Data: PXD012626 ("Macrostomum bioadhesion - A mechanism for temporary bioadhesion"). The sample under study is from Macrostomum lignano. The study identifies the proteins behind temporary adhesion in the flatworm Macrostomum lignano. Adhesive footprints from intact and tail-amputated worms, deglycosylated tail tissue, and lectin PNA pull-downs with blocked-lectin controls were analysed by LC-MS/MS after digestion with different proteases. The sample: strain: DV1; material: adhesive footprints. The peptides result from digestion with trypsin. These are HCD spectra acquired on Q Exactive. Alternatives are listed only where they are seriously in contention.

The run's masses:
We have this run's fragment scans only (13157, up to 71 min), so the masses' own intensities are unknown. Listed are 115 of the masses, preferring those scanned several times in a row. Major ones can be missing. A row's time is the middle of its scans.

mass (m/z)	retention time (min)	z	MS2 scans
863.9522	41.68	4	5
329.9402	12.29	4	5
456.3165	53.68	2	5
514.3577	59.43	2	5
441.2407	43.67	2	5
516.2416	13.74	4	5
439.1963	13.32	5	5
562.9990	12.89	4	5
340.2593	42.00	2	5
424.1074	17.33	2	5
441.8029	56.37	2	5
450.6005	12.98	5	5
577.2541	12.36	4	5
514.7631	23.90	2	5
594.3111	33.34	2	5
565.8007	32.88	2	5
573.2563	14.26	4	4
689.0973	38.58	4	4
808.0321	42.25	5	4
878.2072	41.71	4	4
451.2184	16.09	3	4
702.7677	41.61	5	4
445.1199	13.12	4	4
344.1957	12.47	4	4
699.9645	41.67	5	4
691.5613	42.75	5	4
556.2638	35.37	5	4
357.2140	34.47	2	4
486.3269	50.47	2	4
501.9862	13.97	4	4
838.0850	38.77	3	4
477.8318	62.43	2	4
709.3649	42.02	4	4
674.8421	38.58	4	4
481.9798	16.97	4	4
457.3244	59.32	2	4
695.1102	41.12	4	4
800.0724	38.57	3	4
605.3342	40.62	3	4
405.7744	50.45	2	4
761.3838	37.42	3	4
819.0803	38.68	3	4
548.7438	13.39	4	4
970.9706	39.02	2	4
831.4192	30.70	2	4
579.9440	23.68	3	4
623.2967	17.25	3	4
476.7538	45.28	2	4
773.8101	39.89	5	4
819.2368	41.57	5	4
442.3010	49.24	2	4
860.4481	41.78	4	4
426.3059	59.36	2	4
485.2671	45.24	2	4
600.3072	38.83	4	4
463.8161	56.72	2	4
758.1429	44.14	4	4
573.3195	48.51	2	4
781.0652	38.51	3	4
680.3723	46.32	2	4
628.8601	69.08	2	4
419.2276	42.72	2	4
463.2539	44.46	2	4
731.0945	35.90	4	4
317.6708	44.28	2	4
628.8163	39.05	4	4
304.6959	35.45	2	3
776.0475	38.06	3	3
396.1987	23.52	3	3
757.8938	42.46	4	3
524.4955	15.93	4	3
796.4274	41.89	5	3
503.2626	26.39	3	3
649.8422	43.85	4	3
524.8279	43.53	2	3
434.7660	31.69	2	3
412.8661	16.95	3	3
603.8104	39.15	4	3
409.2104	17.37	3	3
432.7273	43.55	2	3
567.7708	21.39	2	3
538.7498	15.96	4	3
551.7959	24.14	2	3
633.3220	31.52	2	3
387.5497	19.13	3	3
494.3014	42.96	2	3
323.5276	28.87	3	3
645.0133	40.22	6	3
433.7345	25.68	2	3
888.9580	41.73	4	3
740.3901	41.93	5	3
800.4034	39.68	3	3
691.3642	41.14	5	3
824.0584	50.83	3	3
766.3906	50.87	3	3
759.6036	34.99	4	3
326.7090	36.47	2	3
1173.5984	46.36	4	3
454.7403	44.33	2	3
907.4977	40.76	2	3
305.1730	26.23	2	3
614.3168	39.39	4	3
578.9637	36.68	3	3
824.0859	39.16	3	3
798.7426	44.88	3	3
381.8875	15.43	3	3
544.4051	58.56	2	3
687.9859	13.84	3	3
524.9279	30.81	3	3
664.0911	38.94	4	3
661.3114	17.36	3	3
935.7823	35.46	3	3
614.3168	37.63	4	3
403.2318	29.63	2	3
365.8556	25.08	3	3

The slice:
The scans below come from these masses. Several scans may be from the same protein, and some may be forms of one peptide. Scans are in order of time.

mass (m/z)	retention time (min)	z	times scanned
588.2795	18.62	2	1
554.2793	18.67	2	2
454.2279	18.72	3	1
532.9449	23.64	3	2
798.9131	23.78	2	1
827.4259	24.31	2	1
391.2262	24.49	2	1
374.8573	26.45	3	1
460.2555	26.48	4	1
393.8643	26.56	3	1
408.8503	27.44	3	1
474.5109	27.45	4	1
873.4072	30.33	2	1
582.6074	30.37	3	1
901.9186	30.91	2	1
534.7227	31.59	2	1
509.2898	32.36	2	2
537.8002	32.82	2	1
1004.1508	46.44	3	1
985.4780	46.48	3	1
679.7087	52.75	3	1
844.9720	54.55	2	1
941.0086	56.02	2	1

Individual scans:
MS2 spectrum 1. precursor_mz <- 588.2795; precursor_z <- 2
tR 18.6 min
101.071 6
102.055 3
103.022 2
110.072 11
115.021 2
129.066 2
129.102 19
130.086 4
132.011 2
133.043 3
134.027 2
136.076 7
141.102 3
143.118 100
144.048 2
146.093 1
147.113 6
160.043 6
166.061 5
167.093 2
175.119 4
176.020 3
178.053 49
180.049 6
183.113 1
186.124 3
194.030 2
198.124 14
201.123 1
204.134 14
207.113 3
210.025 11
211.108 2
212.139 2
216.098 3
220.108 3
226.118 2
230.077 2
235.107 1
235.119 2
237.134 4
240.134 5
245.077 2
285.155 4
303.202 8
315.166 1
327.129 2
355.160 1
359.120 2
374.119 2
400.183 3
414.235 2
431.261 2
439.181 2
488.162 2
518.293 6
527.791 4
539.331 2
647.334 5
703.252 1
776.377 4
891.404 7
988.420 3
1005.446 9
Peaks accounted for: 147.113 = y1, 204.134 = y2, 303.202 = y3, 431.261 = y4, 518.293 = y5, 647.334 = y6, 776.377 = y7, 891.404 = y8, 1005.446 = y9, 285.155 = b2, 400.183 = b3, 129.102 = y1-18, 130.086 = y1-17, 186.124 = y2-18, 414.235 = y4-17, 315.166 = y6-18^2, 988.420 = y9-17, 143.118 = a1, 216.098 = SQ internal, 230.077 = ND internal, 245.077 = DE internal, 359.120 = NDE internal, 374.119 = DEE internal, 488.162 = NDEE internal, 101.071 = Q immonium, 102.055 = E immonium
Putative IDs:
1. (+57.02)-INDEESQVGK (confidence 90%)
Source protein: VWFD domain-containing protein (BOX15_Mlig008746g5, A0A267G4B8)

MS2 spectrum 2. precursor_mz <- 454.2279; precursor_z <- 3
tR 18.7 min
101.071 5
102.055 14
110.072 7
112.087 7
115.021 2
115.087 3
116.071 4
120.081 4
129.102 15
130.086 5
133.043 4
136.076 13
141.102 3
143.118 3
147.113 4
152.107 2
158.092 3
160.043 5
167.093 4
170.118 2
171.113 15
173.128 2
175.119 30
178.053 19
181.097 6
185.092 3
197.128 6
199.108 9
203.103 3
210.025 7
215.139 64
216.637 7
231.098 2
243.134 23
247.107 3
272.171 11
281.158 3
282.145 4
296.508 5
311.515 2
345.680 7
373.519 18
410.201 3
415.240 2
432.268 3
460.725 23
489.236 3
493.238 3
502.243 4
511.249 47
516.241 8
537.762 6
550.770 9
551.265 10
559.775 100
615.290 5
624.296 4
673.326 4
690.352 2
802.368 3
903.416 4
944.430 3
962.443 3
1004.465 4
Peaks accounted for: 175.119 = y1, 432.268 = y3, 216.637 = y3^2, 281.158 = y4^2, 690.352 = y5, 345.680 = y5^2, 410.201 = y6^2, 460.725 = y7^2, 511.249 = y8^2, 559.775 = y9^2, 373.519 = y9^3, 624.296 = y10^2, 243.134 = b2, 158.092 = y1-17, 415.240 = y3-17, 673.326 = y5-17, 802.368 = y6-17, 903.416 = y7-17, 1004.465 = y8-17, 502.243 = y8-18^2, 550.770 = y9-18^2, 551.265 = y9-17^2, 615.290 = y10-18^2, 215.139 = a2, 171.113 = PT-28 internal, 181.097 = PT-18 internal, 185.092 = TT-18 internal, 199.108 = PT internal, 203.103 = TT internal, 231.098 = TE internal, 516.241 = EETR internal, 102.055 = E immonium, 112.087 = R-17 immonium
Putative IDs:
1. LEPTTEEETRR (confidence 99%)
Source protein: VWFD domain-containing protein (BOX15_Mlig008746g5, A0A267G4B8)

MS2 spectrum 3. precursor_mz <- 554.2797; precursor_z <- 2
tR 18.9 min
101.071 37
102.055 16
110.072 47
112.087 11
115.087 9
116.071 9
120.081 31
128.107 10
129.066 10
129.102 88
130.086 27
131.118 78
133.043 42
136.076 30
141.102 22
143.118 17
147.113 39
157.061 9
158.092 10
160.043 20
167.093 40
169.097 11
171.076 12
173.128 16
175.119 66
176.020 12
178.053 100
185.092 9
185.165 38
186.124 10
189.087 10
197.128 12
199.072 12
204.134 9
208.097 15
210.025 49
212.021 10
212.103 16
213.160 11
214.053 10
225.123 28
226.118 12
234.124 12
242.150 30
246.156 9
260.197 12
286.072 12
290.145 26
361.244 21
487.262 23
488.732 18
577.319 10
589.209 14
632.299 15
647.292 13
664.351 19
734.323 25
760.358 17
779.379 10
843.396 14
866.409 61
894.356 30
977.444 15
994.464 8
Peaks accounted for: 147.113 = y1, 260.197 = y2, 361.244 = y3, 577.319 = y5, 664.351 = y6, 779.379 = y7, 866.409 = y8, 994.464 = y9, 242.150 = b2, 129.102 = y1-18, 130.086 = y1-17, 977.444 = y9-17, 488.732 = y9-18^2, 225.123 = b2-17, 101.071 = Q immonium, 102.055 = E immonium
Putative IDs:
1. IQSDSSETIK (confidence 99%)
Source protein: VWFD domain-containing protein (BOX15_Mlig008746g5, A0A267G4B8)

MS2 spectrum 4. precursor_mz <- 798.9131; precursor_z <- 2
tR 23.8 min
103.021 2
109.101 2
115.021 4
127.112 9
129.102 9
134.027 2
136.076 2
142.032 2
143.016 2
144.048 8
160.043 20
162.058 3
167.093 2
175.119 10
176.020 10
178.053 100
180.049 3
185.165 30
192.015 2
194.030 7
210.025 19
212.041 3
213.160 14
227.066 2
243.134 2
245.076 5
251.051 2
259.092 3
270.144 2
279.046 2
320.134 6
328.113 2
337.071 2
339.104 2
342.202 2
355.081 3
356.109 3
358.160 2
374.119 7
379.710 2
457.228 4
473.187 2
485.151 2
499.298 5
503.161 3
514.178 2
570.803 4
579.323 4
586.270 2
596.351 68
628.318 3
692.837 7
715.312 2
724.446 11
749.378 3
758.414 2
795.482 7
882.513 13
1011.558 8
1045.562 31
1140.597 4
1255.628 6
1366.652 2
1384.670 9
Peaks accounted for: 175.119 = y1, 499.298 = y4, 596.351 = y5, 724.446 = y6, 795.482 = y7, 882.513 = y8, 1011.558 = y9, 1140.597 = y10, 570.803 = y10^2, 1255.628 = y11, 628.318 = y11^2, 1384.670 = y12, 692.837 = y12^2, 749.378 = y13^2, 213.160 = b2, 342.202 = b3, 457.228 = b4, 586.270 = b5, 715.312 = b6, 579.323 = y5-17, 1366.652 = y12-18, 185.165 = a2, 227.066 = ED-18 internal, 243.134 = IE internal, 245.076 = ED internal, 259.092 = EE internal, 356.109 = EDE-18 internal, 358.160 = IED internal, 374.119 = EDE internal, 503.161 = EDEE internal
Putative IDs:
1. VIEDEESAKPPQVR (confidence 99%)
Source protein: VWFD domain-containing protein (BOX15_Mlig008746g5, A0A267G4B8)

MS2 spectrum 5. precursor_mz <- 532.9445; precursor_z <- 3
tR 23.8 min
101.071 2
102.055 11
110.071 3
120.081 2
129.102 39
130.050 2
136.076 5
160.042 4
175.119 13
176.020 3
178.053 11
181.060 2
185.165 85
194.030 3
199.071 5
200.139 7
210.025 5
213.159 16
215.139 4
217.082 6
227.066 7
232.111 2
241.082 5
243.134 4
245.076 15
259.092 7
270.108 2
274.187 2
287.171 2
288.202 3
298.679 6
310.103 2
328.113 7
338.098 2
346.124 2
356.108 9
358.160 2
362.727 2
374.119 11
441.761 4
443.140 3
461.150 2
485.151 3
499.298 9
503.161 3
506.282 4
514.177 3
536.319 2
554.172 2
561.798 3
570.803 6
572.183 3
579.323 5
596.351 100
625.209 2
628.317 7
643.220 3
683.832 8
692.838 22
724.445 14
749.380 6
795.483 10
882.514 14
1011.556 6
The same neutral mass as scan 4, at another charge and at about the same time. Recurring here: scan 4's y6, y7, y8, y9, y10^2, y11^2, y12^2 and y13^2.
Peaks accounted for: 175.119 = y1, 274.187 = y2, 499.298 = y4, 596.351 = y5, 298.679 = y5^2, 724.445 = y6, 362.727 = y6^2, 795.483 = y7, 882.514 = y8, 441.761 = y8^2, 1011.556 = y9, 506.282 = y9^2, 570.803 = y10^2, 628.317 = y11^2, 692.838 = y12^2, 749.380 = y13^2, 213.159 = b2, 579.323 = y5-17, 561.798 = y10-18^2, 683.832 = y12-18^2, 185.165 = a2, 199.071 = ES-18 internal, 200.139 = AK internal, 215.139 = IE-28 internal, 217.082 = ES internal, 227.066 = ED-18 internal, 241.082 = EE-18 internal, 243.134 = IE internal, 245.076 = ED internal, 259.092 = EE internal, 287.171 = SAK internal, 328.113 = EES-18 internal, 346.124 = EES internal, 356.108 = EDE-18 internal, 358.160 = IED internal, 374.119 = EDE internal, 461.150 = DEES internal, 503.161 = EDEE internal, 101.071 = Q immonium, 102.055 = E immonium
Putative IDs:
1. VIEDEESAKPPQVR (confidence 99%)
Source protein: VWFD domain-containing protein (BOX15_Mlig008746g5, A0A267G4B8)

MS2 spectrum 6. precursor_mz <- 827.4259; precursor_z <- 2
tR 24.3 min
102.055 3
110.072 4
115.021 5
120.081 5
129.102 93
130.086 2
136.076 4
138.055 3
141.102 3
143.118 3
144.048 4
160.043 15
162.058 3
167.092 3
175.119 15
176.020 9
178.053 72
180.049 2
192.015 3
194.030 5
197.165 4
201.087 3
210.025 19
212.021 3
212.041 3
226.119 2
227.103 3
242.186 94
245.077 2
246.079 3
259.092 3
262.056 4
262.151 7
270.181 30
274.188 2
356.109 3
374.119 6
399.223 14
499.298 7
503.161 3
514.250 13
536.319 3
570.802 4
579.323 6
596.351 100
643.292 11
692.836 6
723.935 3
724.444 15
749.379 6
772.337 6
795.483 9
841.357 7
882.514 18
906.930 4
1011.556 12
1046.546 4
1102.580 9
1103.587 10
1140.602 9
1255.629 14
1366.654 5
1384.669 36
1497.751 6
Relative to scan 5, the neutral mass is about 57.03 Da heavier. Shared peaks include scan 5's y5, y6, y7, y8, y9, y10^2, y12^2 and y13^2. Shifted by that mass: that scan's b2 to 270.181.
Peaks accounted for: 175.119 = y1, 274.188 = y2, 499.298 = y4, 596.351 = y5, 724.444 = y6, 795.483 = y7, 882.514 = y8, 1011.556 = y9, 1140.602 = y10, 570.802 = y10^2, 1255.629 = y11, 1384.669 = y12, 692.836 = y12^2, 1497.751 = y13, 749.379 = y13^2, 270.181 = b2, 399.223 = b3, 514.250 = b4, 643.292 = b5, 772.337 = b6, 579.323 = y5-17, 1366.654 = y12-18, 841.357 = b7-18, 129.102 = a1, 242.186 = a2, 226.119 = PQ internal, 245.077 = ED internal, 259.092 = EE internal, 356.109 = EDE-18 internal, 374.119 = EDE internal, 503.161 = EDEE internal, 102.055 = E immonium
Putative IDs:
1. (+57.02)-VIEDEESAKPPQVR (confidence 85%)
Source protein: VWFD domain-containing protein (BOX15_Mlig008746g5, A0A267G4B8)

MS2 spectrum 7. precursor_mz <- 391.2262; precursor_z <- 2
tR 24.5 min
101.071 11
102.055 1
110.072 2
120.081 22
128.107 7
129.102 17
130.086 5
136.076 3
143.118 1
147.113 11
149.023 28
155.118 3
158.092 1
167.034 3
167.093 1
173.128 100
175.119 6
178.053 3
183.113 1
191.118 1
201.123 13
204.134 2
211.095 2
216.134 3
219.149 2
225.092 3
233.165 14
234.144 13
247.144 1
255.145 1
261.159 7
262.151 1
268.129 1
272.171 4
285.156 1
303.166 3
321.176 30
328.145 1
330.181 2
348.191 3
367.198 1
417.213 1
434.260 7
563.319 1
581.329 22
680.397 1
Peaks accounted for: 147.113 = y1, 234.144 = y2, 321.176 = y3, 434.260 = y4, 581.329 = y5, 680.397 = y6, 201.123 = b2, 348.191 = b3, 129.102 = y1-18, 130.086 = y1-17, 216.134 = y2-18, 303.166 = y3-18, 563.319 = y5-18, 183.113 = b2-18, 330.181 = b3-18, 173.128 = a2, 219.149 = VF-28 internal, 233.165 = FI-28 internal, 247.144 = VF internal, 261.159 = FI internal, 120.081 = F immonium
Putative IDs:
1. TVFISSK (confidence 99%)
Source protein: VWFD domain-containing protein (BOX15_Mlig008746g5, A0A267G4B8)

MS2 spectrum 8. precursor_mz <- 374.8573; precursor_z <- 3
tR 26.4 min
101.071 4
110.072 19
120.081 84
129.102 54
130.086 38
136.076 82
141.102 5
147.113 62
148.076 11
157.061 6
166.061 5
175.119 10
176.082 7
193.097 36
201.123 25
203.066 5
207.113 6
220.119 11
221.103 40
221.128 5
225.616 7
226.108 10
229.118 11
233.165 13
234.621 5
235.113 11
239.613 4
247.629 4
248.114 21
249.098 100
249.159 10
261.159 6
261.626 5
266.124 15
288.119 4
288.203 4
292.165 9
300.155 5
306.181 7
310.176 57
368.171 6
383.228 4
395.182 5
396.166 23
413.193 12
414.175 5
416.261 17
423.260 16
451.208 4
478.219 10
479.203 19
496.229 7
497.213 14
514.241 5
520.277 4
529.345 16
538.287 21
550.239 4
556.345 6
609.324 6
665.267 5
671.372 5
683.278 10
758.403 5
Peaks accounted for: 147.113 = y1, 310.176 = y2, 423.260 = y3, 538.287 = y4, 609.324 = y5, 266.124 = b2, 413.193 = b3, 514.241 = b4, 129.102 = y1-18, 130.086 = y1-17, 292.165 = y2-18, 520.277 = y4-18, 248.114 = b2-18, 249.098 = b2-17, 395.182 = b3-18, 396.166 = b3-17, 496.229 = b4-18, 497.213 = b4-17, 683.278 = b6-17, 101.071 = a1, 201.123 = DL-28 internal, 229.118 = DL internal, 288.119 = TAD internal, 300.155 = ADL internal, 110.072 = H immonium, 120.081 = F immonium, 136.076 = Y immonium
Putative IDs:
1. QHFTADLYK (confidence 99%)
Source protein: VWFD domain-containing protein (BOX15_Mlig008746g5, A0A267G4B8)

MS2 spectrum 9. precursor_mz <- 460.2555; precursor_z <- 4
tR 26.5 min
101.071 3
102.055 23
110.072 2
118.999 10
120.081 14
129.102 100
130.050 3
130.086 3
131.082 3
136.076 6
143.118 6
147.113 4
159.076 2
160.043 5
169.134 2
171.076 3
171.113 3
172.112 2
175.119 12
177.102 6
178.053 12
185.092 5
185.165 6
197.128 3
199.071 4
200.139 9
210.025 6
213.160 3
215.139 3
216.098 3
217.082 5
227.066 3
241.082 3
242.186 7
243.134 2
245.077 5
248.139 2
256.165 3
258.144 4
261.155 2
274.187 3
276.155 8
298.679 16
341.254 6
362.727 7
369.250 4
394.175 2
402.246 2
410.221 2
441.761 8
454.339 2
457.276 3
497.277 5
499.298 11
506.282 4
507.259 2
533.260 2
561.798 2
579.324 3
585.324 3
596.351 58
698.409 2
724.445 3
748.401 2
Relative to scan 6, the neutral mass is about 184.16 Da heavier. Shared peaks include that scan's y1, y2, y4, y5 and y6. Shifted by that mass: that scan's b2 to 454.339 (b4 here), b4 to 698.409 (b6 here).
Peaks accounted for: 175.119 = y1, 274.187 = y2, 402.246 = y3, 499.298 = y4, 596.351 = y5, 298.679 = y5^2, 724.445 = y6, 362.727 = y6^2, 441.761 = y8^2, 506.282 = y9^2, 242.186 = b2, 341.254 = b3, 454.339 = b4, 698.409 = b6, 579.324 = y5-17, 497.277 = y9-18^2, 561.798 = y10-18^2, 101.071 = Q immonium, 102.055 = E immonium
Putative IDs:
1. LKVIEDEESAKPPQVR (confidence 99%)
Source protein: VWFD domain-containing protein (BOX15_Mlig008746g5, A0A267G4B8)

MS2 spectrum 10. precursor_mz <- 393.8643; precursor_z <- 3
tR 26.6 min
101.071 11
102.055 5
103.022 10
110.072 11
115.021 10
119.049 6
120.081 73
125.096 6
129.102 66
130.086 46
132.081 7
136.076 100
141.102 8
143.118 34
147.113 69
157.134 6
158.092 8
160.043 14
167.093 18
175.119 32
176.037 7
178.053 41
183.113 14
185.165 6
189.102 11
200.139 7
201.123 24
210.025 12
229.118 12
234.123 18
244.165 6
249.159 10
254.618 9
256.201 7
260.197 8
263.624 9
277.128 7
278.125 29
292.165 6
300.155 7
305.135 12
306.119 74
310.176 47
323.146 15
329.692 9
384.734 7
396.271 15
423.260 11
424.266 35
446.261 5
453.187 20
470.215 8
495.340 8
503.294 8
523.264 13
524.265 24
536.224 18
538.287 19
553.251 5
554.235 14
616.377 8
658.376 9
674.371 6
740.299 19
Against scan 8, this peptide measures about 57.02 Da heavier. Recurring here: that scan's y1, y2, y3 and y4. Shifted by that mass: scan 8's b2 to 323.146, b3 to 470.215.
Peaks accounted for: 147.113 = y1, 310.176 = y2, 423.260 = y3, 538.287 = y4, 323.146 = b2, 470.215 = b3, 129.102 = y1-18, 130.086 = y1-17, 292.165 = y2-18, 305.135 = b2-18, 306.119 = b2-17, 453.187 = b3-17, 553.251 = b4-18, 554.235 = b4-17, 277.128 = b4-18^2, 740.299 = b6-17, 101.071 = a1, 201.123 = DL-28 internal, 229.118 = DL internal, 300.155 = ADL internal, 110.072 = H immonium, 120.081 = F immonium, 136.076 = Y immonium
Putative IDs:
1. QH(+57.02)FTADLYK (confidence 50%)
2. (+57.02)-QHFTADLYK (confidence 25%)
The site of the modification is ambiguous.
Source protein: VWFD domain-containing protein (BOX15_Mlig008746g5, A0A267G4B8), if the peptide is right

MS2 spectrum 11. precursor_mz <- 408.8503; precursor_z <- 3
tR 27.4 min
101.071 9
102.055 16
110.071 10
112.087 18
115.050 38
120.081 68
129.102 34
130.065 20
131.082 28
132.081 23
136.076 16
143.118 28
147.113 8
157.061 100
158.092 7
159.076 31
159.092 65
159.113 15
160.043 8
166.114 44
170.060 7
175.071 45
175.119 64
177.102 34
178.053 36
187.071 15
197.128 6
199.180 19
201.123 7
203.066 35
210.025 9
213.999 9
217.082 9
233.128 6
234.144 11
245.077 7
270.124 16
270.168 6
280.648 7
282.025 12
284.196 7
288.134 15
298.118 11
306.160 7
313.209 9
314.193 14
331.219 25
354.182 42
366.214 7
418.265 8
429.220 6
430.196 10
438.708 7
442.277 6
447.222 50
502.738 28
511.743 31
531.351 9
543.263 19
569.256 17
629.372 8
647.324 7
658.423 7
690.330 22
Peaks accounted for: 175.119 = y1, 331.219 = y2, 166.114 = y2^2, 280.648 = y4^2, 354.182 = y5^2, 447.222 = y6^2, 511.743 = y7^2, 569.256 = y8^2, 203.066 = b2, 158.092 = y1-17, 313.209 = y2-18, 314.193 = y2-17, 429.220 = y3-17, 543.263 = y4-17, 690.330 = y5-17, 438.708 = y6-17^2, 502.738 = y7-18^2, 175.071 = a2, 217.082 = DE-28 internal, 245.077 = DE internal, 102.055 = E immonium, 112.087 = R-17 immonium, 120.081 = F immonium, 159.092 = W immonium
Putative IDs:
1. SDEWFNDRR (confidence 99%)
Source protein: VWFD domain-containing protein (BOX15_Mlig008746g5, A0A267G4B8)

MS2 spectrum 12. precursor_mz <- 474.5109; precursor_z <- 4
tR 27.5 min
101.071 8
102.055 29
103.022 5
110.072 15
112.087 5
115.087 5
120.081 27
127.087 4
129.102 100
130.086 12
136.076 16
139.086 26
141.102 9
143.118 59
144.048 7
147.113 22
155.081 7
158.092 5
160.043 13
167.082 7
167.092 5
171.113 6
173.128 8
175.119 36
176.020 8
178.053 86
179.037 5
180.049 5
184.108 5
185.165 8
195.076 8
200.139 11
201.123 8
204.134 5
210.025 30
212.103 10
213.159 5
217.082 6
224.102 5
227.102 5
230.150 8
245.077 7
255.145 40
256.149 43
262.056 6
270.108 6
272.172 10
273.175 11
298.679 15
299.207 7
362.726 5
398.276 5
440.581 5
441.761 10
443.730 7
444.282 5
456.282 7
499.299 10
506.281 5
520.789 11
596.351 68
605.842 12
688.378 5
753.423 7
Compared with scan 9, this peptide measures about 57.02 Da heavier. The peaks in common include that scan's y1, y4, y5, y5^2, y6^2, y8^2 and y9^2. Shifted by that mass: that scan's b2 to 299.207, b3 to 398.276.
Peaks accounted for: 175.119 = y1, 499.299 = y4, 596.351 = y5, 298.679 = y5^2, 362.726 = y6^2, 441.761 = y8^2, 506.281 = y9^2, 171.113 = b1, 299.207 = b2, 398.276 = b3, 158.092 = y1-17, 141.102 = b2-18^2, 143.118 = a1, 101.071 = Q immonium, 102.055 = E immonium, 112.087 = R-17 immonium
Putative IDs:
1. (+57.02)-LKVIEDEESAKPPQVR (confidence 85%)
Source protein: VWFD domain-containing protein (BOX15_Mlig008746g5, A0A267G4B8)

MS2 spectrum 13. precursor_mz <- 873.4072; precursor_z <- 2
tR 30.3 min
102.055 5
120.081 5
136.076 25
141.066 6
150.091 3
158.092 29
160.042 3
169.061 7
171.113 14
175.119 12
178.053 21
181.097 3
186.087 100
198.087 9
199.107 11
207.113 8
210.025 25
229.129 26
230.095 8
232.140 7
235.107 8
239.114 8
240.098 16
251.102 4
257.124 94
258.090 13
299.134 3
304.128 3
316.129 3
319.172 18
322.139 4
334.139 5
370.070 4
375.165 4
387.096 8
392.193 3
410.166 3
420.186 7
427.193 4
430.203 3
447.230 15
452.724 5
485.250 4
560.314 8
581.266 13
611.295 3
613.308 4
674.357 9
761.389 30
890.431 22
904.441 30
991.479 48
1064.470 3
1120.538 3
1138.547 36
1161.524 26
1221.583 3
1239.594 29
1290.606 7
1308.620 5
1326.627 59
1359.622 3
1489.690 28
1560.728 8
Peaks accounted for: 175.119 = y1, 232.140 = y2, 319.172 = y3, 447.230 = y4, 560.314 = y5, 674.357 = y6, 761.389 = y7, 890.431 = y8, 991.479 = y9, 1138.547 = y10, 1239.594 = y11, 1326.627 = y12, 1489.690 = y13, 1560.728 = y14, 186.087 = b2, 257.124 = b3, 420.186 = b4, 430.203 = y4-17, 1120.538 = y10-18, 1221.583 = y11-18, 611.295 = y11-18^2, 1308.620 = y12-18, 169.061 = b2-17, 239.114 = b3-18, 240.098 = b3-17, 158.092 = a2, 229.129 = a3, 392.193 = a4, 207.113 = AY-28 internal, 235.107 = AY internal, 251.102 = YS internal, 304.128 = AYS-18 internal, 322.139 = AYS internal, 102.055 = E immonium, 120.081 = F immonium, 136.076 = Y immonium
Putative IDs:
1. NAAYSTFTESNIQSGR (confidence 99%)
Source protein: VWFD domain-containing protein (BOX15_Mlig008746g5, A0A267G4B8)

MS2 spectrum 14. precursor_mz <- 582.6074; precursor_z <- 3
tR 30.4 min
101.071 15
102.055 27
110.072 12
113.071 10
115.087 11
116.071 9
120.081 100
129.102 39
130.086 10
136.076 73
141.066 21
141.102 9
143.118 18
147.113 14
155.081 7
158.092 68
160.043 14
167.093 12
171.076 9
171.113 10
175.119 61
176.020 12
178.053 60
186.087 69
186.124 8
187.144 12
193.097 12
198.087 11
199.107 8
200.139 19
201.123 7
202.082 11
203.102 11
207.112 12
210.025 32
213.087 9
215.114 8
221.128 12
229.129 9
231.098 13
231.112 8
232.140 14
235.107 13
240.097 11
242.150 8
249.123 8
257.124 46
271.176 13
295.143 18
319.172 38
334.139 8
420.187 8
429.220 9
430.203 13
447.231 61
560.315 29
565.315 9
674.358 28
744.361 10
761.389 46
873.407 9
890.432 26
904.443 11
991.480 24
Same neutral mass as scan 13, at another charge and at about the same time. The peaks in common include scan 13's y2, y3, y4, y5, y6, y7, y8 and y9.
Peaks accounted for: 175.119 = y1, 232.140 = y2, 319.172 = y3, 447.231 = y4, 560.315 = y5, 674.358 = y6, 761.389 = y7, 890.432 = y8, 991.480 = y9, 186.087 = b2, 257.124 = b3, 420.187 = b4, 215.114 = y2-17, 429.220 = y4-18, 430.203 = y4-17, 744.361 = y7-17, 873.407 = y8-17, 240.097 = b3-17, 158.092 = a2, 229.129 = a3, 202.082 = SN internal, 203.102 = TE-28 internal, 207.112 = AY-28 internal, 213.087 = TE-18 internal, 221.128 = TF-28 internal, 231.098 = TE internal, 231.112 = TF-18 internal, 235.107 = AY internal, 242.150 = IQ internal, 249.123 = TF internal, 101.071 = Q immonium, 102.055 = E immonium, 120.081 = F immonium, 136.076 = Y immonium
Putative IDs:
1. NAAYSTFTESNIQSGR (confidence 99%)
Source protein: VWFD domain-containing protein (BOX15_Mlig008746g5, A0A267G4B8)

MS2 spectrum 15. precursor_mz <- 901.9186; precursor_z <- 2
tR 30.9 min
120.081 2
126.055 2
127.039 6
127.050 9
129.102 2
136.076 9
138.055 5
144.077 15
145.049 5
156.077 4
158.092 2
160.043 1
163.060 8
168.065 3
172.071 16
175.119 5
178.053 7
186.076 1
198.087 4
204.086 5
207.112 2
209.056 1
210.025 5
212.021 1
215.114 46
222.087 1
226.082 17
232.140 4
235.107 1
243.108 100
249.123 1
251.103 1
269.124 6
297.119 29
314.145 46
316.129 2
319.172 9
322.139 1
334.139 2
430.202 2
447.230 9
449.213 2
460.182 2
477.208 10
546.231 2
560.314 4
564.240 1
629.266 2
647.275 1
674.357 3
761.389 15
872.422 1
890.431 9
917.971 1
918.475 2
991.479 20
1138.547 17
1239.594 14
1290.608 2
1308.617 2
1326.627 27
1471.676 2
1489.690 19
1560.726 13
Compared with scan 14, the neutral mass is about 57.02 Da heavier. Shared peaks include that scan's y2, y3, y4, y5, y6, y7, y8 and y9. Shifted by that mass: scan 14's b2 to 243.108, b3 to 314.145, b4 to 477.208.
Peaks accounted for: 175.119 = y1, 232.140 = y2, 319.172 = y3, 447.230 = y4, 560.314 = y5, 674.357 = y6, 761.389 = y7, 890.431 = y8, 991.479 = y9, 1138.547 = y10, 1239.594 = y11, 1326.627 = y12, 1489.690 = y13, 1560.726 = y14, 172.071 = b1, 243.108 = b2, 314.145 = b3, 477.208 = b4, 564.240 = b5, 158.092 = y1-17, 430.202 = y4-17, 872.422 = y8-18, 1308.617 = y12-18, 1471.676 = y13-18, 226.082 = b2-17, 297.119 = b3-17, 460.182 = b4-17, 546.231 = b5-18, 647.275 = b6-18, 144.077 = a1, 215.114 = a2, 449.213 = a4, 207.112 = AY-28 internal, 235.107 = AY internal, 249.123 = TF internal, 251.103 = YS internal, 322.139 = AYS internal, 120.081 = F immonium, 136.076 = Y immonium
Putative IDs:
1. (+57.02)-NAAYSTFTESNIQSGR (confidence 85%)
Source protein: VWFD domain-containing protein (BOX15_Mlig008746g5, A0A267G4B8)

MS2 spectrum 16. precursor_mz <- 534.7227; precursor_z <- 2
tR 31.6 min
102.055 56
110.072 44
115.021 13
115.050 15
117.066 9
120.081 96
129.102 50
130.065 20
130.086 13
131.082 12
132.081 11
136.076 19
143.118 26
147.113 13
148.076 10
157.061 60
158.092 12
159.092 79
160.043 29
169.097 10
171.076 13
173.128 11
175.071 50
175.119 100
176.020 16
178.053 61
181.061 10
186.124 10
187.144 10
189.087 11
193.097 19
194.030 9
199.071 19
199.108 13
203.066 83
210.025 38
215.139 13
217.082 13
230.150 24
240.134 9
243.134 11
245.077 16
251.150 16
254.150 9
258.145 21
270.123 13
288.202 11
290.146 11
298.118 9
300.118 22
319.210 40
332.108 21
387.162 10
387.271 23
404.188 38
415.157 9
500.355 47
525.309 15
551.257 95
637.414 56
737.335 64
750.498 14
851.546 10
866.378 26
Peaks accounted for: 175.119 = y1, 290.146 = y2, 404.188 = y3, 551.257 = y4, 737.335 = y5, 866.378 = y6, 203.066 = b2, 332.108 = b3, 158.092 = y1-17, 387.162 = y3-17, 175.071 = a2, 102.055 = E immonium, 120.081 = F immonium, 159.092 = W immonium
Putative IDs:
1. SDEWFNDR (confidence 99%)
Source protein: VWFD domain-containing protein (BOX15_Mlig008746g5, A0A267G4B8)

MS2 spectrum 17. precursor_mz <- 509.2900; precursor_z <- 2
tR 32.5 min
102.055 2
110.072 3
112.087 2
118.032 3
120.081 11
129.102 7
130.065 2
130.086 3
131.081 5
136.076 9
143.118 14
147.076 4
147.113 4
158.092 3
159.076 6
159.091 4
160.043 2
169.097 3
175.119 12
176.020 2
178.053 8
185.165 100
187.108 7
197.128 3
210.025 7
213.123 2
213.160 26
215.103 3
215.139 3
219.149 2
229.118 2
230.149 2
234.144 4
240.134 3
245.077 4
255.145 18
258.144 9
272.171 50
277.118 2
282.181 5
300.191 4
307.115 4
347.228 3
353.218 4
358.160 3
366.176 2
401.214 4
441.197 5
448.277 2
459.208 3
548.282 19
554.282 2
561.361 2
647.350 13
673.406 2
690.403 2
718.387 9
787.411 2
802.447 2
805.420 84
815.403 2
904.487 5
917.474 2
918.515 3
Peaks accounted for: 175.119 = y1, 272.171 = y2, 401.214 = y3, 548.282 = y4, 647.350 = y5, 718.387 = y6, 805.420 = y7, 904.487 = y8, 213.160 = b2, 300.191 = b3, 158.092 = y1-17, 255.145 = y2-17, 787.411 = y7-18, 282.181 = b3-18, 353.218 = b4-18, 185.165 = a2, 131.081 = SA-28 internal, 159.076 = SA internal, 169.097 = VS-18 internal, 187.108 = VS internal, 240.134 = VSA-18 internal, 258.144 = VSA internal, 277.118 = FE internal, 102.055 = E immonium, 112.087 = R-17 immonium, 120.081 = F immonium
Putative IDs:
1. LVSAVFEPR (confidence 99%)
Source protein: VWFD domain-containing protein (BOX15_Mlig008746g5, A0A267G4B8)

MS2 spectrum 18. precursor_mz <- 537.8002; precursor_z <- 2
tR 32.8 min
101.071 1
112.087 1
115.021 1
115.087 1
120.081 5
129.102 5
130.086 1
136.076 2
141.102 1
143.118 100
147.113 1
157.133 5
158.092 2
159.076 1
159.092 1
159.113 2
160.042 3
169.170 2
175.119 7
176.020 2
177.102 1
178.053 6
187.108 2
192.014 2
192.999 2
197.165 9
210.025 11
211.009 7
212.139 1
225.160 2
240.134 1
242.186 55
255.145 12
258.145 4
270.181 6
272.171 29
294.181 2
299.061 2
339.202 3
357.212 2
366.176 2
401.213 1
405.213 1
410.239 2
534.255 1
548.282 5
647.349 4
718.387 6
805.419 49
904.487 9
Compared with scan 17, this peptide measures about 57.02 Da heavier. Recurring here: scan 17's y1, y2, y3, y4, y5, y6, y7 and y8. Shifted by that mass: scan 17's b2 to 270.181, b3 to 357.212.
Peaks accounted for: 175.119 = y1, 272.171 = y2, 401.213 = y3, 548.282 = y4, 647.349 = y5, 718.387 = y6, 805.419 = y7, 904.487 = y8, 270.181 = b2, 357.212 = b3, 158.092 = y1-17, 255.145 = y2-17, 339.202 = b3-18, 410.239 = b4-18, 143.118 = a1, 242.186 = a2, 159.076 = SA internal, 159.113 = VS-28 internal, 187.108 = VS internal, 240.134 = VSA-18 internal, 258.145 = VSA internal, 405.213 = SAVF internal, 112.087 = R-17 immonium, 120.081 = F immonium
Putative IDs:
1. (+57.02)-LVSAVFEPR (confidence 90%)
Source protein: VWFD domain-containing protein (BOX15_Mlig008746g5, A0A267G4B8)

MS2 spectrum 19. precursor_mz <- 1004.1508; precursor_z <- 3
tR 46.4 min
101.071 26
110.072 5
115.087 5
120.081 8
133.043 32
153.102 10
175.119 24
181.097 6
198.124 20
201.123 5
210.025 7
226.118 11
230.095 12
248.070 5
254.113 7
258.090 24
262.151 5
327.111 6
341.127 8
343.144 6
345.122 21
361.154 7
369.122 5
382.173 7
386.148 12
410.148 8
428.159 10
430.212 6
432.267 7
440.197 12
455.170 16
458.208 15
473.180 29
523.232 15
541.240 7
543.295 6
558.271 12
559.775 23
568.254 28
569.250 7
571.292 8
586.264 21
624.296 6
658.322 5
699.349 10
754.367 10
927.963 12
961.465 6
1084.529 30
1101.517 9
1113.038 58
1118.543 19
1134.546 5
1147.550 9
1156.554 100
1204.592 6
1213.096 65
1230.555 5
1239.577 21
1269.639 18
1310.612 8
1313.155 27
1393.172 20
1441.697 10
Against scan 2, this peptide measures about 1649.77 Da heavier. Recurring here: that scan's y1, y3, y9^2 and y10^2.
Peaks accounted for: 175.119 = y1, 432.267 = y3, 1118.543 = y9, 559.775 = y9^2, 624.296 = y10^2, 754.367 = y12^2, 927.963 = y15^2, 1084.529 = y18^2, 1113.038 = y19^2, 1156.554 = y20^2, 1213.096 = y21^2, 1269.639 = y22^2, 1313.155 = y23^2, 1393.172 = y24^2, 1441.697 = y25^2, 961.465 = y25^3, 226.118 = b2, 386.148 = b3, 473.180 = b4, 586.264 = b5, 699.349 = b6, 543.295 = y4-18, 1101.517 = y9-17, 1230.555 = y10-17, 1147.550 = y20-18^2, 1204.592 = y21-17^2, 455.170 = b4-18, 568.254 = b5-18, 101.071 = a1, 198.124 = a2, 558.271 = a5, 201.123 = SL internal, 230.095 = PC(+57.02)-28 internal, 248.070 = C(+57.02)S internal, 258.090 = PC(+57.02) internal, 327.111 = PC(+57.02)S-18 internal, 343.144 = C(+57.02)SL-18 internal, 345.122 = PC(+57.02)S internal, 361.154 = C(+57.02)SL internal, 458.208 = PC(+57.02)SL internal, 571.292 = PC(+57.02)SLL internal, 658.322 = PC(+57.02)SLLS internal, 120.081 = F immonium, 133.043 = C(cam) immonium
Putative IDs:
1. (+57.02)-APC(+57.02)SLLSGPSEFTVFLEPTTEEETRR (confidence 85%)
Source protein: VWFD domain-containing protein (BOX15_Mlig008746g5, A0A267G4B8)

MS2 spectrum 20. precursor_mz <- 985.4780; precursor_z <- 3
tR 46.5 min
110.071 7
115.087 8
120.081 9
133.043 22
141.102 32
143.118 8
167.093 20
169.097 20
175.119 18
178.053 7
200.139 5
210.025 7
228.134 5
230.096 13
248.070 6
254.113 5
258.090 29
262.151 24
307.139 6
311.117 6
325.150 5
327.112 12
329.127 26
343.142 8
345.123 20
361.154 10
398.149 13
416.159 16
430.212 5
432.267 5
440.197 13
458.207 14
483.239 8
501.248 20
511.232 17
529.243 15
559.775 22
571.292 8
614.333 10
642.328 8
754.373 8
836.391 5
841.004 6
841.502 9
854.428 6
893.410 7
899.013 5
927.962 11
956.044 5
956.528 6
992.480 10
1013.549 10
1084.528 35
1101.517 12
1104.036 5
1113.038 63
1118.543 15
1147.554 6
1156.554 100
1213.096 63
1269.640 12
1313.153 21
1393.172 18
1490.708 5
Peaks accounted for: 175.119 = y1, 432.267 = y3, 1118.543 = y9, 559.775 = y9^2, 754.373 = y12^2, 854.428 = y14^2, 927.962 = y15^2, 992.480 = y16^2, 1084.528 = y18^2, 1113.038 = y19^2, 1156.554 = y20^2, 1213.096 = y21^2, 1269.640 = y22^2, 1313.153 = y23^2, 1393.172 = y24^2, 169.097 = b2, 329.127 = b3, 416.159 = b4, 529.243 = b5, 642.328 = b6, 1101.517 = y9-17, 1490.708 = y12-17, 1104.036 = y19-18^2, 1147.554 = y20-18^2, 311.117 = b3-18, 398.149 = b4-18, 511.232 = b5-18, 141.102 = a2, 501.248 = a5, 614.333 = a6, 230.096 = PC(+57.02)-28 internal, 248.070 = C(+57.02)S internal, 258.090 = PC(+57.02) internal, 327.112 = PC(+57.02)S-18 internal, 343.142 = C(+57.02)SL-18 internal, 345.123 = PC(+57.02)S internal, 361.154 = C(+57.02)SL internal, 458.207 = PC(+57.02)SL internal, 571.292 = PC(+57.02)SLL internal, 120.081 = F immonium, 133.043 = C(cam) immonium
Putative IDs:
1. APC(+57.02)SLLSGPSEFTVFLEPTTEEETRR at M+1 (confidence 99%)
Source protein: VWFD domain-containing protein (BOX15_Mlig008746g5, A0A267G4B8)

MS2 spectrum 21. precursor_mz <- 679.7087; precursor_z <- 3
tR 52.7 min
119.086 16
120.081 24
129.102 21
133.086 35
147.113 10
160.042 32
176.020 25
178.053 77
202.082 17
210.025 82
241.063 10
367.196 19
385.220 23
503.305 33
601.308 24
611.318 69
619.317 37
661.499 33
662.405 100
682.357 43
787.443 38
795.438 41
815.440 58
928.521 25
Peaks accounted for: 147.113 = y1, 367.196 = y3, 611.318 = y5, 682.357 = y6, 795.438 = y7, 385.220 = b3, 619.317 = b5, 815.440 = b7, 928.521 = b8, 129.102 = y1-18, 601.308 = b5-18, 787.443 = a7, 202.082 = SN internal, 120.081 = F immonium
Putative IDs:
1. RLDFSPVLSNLLAPFGYK (confidence 99%)
Source protein: VWFD domain-containing protein (BOX15_Mlig008746g5, A0A267G4B8)

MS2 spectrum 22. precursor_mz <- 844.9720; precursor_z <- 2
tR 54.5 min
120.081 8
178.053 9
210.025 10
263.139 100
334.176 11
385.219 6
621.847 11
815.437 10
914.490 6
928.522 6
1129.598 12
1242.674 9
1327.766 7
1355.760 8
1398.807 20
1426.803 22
Relative to scan 21, this peptide measures about 348.17 Da lighter. The peaks in common include that scan's b3, b7 and b8. Moved by the same mass: that scan's y5 to 263.139 (y2 here), y6 to 334.176 (y3 here).
Peaks accounted for: 263.139 = y2, 334.176 = y3, 385.219 = b3, 815.437 = b7, 928.522 = b8, 1129.598 = b10, 1242.674 = b11, 621.847 = b11^2, 1355.760 = b12, 1426.803 = b13, 1327.766 = a12, 1398.807 = a13, 120.081 = F immonium
Putative IDs:
1. RLDFSPVLSNLLAPF (confidence 99%)
Source protein: VWFD domain-containing protein (BOX15_Mlig008746g5, A0A267G4B8)

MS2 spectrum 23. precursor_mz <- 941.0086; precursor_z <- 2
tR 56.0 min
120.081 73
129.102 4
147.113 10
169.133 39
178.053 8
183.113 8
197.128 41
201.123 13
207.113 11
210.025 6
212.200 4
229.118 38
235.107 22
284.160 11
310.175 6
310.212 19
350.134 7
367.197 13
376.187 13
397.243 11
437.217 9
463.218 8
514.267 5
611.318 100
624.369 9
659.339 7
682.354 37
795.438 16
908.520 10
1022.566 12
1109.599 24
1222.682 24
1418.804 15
Compared with scan 21, the neutral mass is about 156.10 Da lighter. Recurring here: that scan's y1, y3, y5, y6 and y7. Shifted by that mass: scan 21's b3 to 229.118 (b2 here), b5 to 463.218 (b4 here), b7 to 659.339 (b6 here).
Peaks accounted for: 147.113 = y1, 310.175 = y2, 367.197 = y3, 514.267 = y4, 611.318 = y5, 682.354 = y6, 795.438 = y7, 908.520 = y8, 1022.566 = y9, 1109.599 = y10, 1222.682 = y11, 1418.804 = y13, 229.118 = b2, 376.187 = b3, 463.218 = b4, 659.339 = b6, 129.102 = y1-18, 201.123 = a2, 169.133 = PV-28 internal, 197.128 = PV internal, 207.113 = FS-28 internal, 235.107 = FS internal, 284.160 = SPV internal, 310.212 = PVL internal, 350.134 = DFS internal, 397.243 = SPVL internal, 624.369 = PVLSNL internal, 120.081 = F immonium
Putative IDs:
1. LDFSPVLSNLLAPFGYK (confidence 99%)
Source protein: VWFD domain-containing protein (BOX15_Mlig008746g5, A0A267G4B8)

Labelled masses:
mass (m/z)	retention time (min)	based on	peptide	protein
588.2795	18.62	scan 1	(+57.02)-INDEESQVGK	VWFD domain-containing protein (A0A267G4B8)
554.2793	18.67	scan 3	IQSDSSETIK	VWFD domain-containing protein (A0A267G4B8)
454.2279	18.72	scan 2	LEPTTEEETRR	VWFD domain-containing protein (A0A267G4B8)
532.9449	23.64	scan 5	VIEDEESAKPPQVR	VWFD domain-containing protein (A0A267G4B8)
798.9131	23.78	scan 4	VIEDEESAKPPQVR	VWFD domain-containing protein (A0A267G4B8)
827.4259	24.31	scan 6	(+57.02)-VIEDEESAKPPQVR	VWFD domain-containing protein (A0A267G4B8)
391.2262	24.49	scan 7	TVFISSK	VWFD domain-containing protein (A0A267G4B8)
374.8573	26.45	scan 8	QHFTADLYK	VWFD domain-containing protein (A0A267G4B8)
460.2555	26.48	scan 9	LKVIEDEESAKPPQVR	VWFD domain-containing protein (A0A267G4B8)
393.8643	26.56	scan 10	QH(+57.02)FTADLYK (uncertain)	VWFD domain-containing protein (A0A267G4B8), if the peptide is right
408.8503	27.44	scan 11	SDEWFNDRR	VWFD domain-containing protein (A0A267G4B8)
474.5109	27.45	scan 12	(+57.02)-LKVIEDEESAKPPQVR	VWFD domain-containing protein (A0A267G4B8)
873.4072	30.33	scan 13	NAAYSTFTESNIQSGR	VWFD domain-containing protein (A0A267G4B8)
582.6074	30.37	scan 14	NAAYSTFTESNIQSGR	VWFD domain-containing protein (A0A267G4B8)
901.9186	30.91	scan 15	(+57.02)-NAAYSTFTESNIQSGR	VWFD domain-containing protein (A0A267G4B8)
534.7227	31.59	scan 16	SDEWFNDR	VWFD domain-containing protein (A0A267G4B8)
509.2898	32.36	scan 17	LVSAVFEPR	VWFD domain-containing protein (A0A267G4B8)
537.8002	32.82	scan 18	(+57.02)-LVSAVFEPR	VWFD domain-containing protein (A0A267G4B8)
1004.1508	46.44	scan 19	(+57.02)-APC(+57.02)SLLSGPSEFTVFLEPTTEEETRR	VWFD domain-containing protein (A0A267G4B8)
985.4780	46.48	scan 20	APC(+57.02)SLLSGPSEFTVFLEPTTEEETRR at M+1	VWFD domain-containing protein (A0A267G4B8)
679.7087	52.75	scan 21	RLDFSPVLSNLLAPFGYK	VWFD domain-containing protein (A0A267G4B8)
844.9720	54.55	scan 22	RLDFSPVLSNLLAPF	VWFD domain-containing protein (A0A267G4B8)
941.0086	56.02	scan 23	LDFSPVLSNLLAPFGYK	VWFD domain-containing protein (A0A267G4B8)

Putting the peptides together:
- Scans 1, 2, 3, 4, 5, 6, 7, 8, 9, 11, 12, 13, 14, 15, 16, 17, 18, 19, 20, 21, 22 and 23: 15 peptides of VWFD domain-containing protein (BOX15_Mlig008746g5, A0A267G4B8). These scans cover residues 1088-1103, 1123-1140, 1147-1204, 1212-1221, 1224-1232, 1285-1293 and 1300-1309 of its 2152 residues. Scan 10 may belong here too.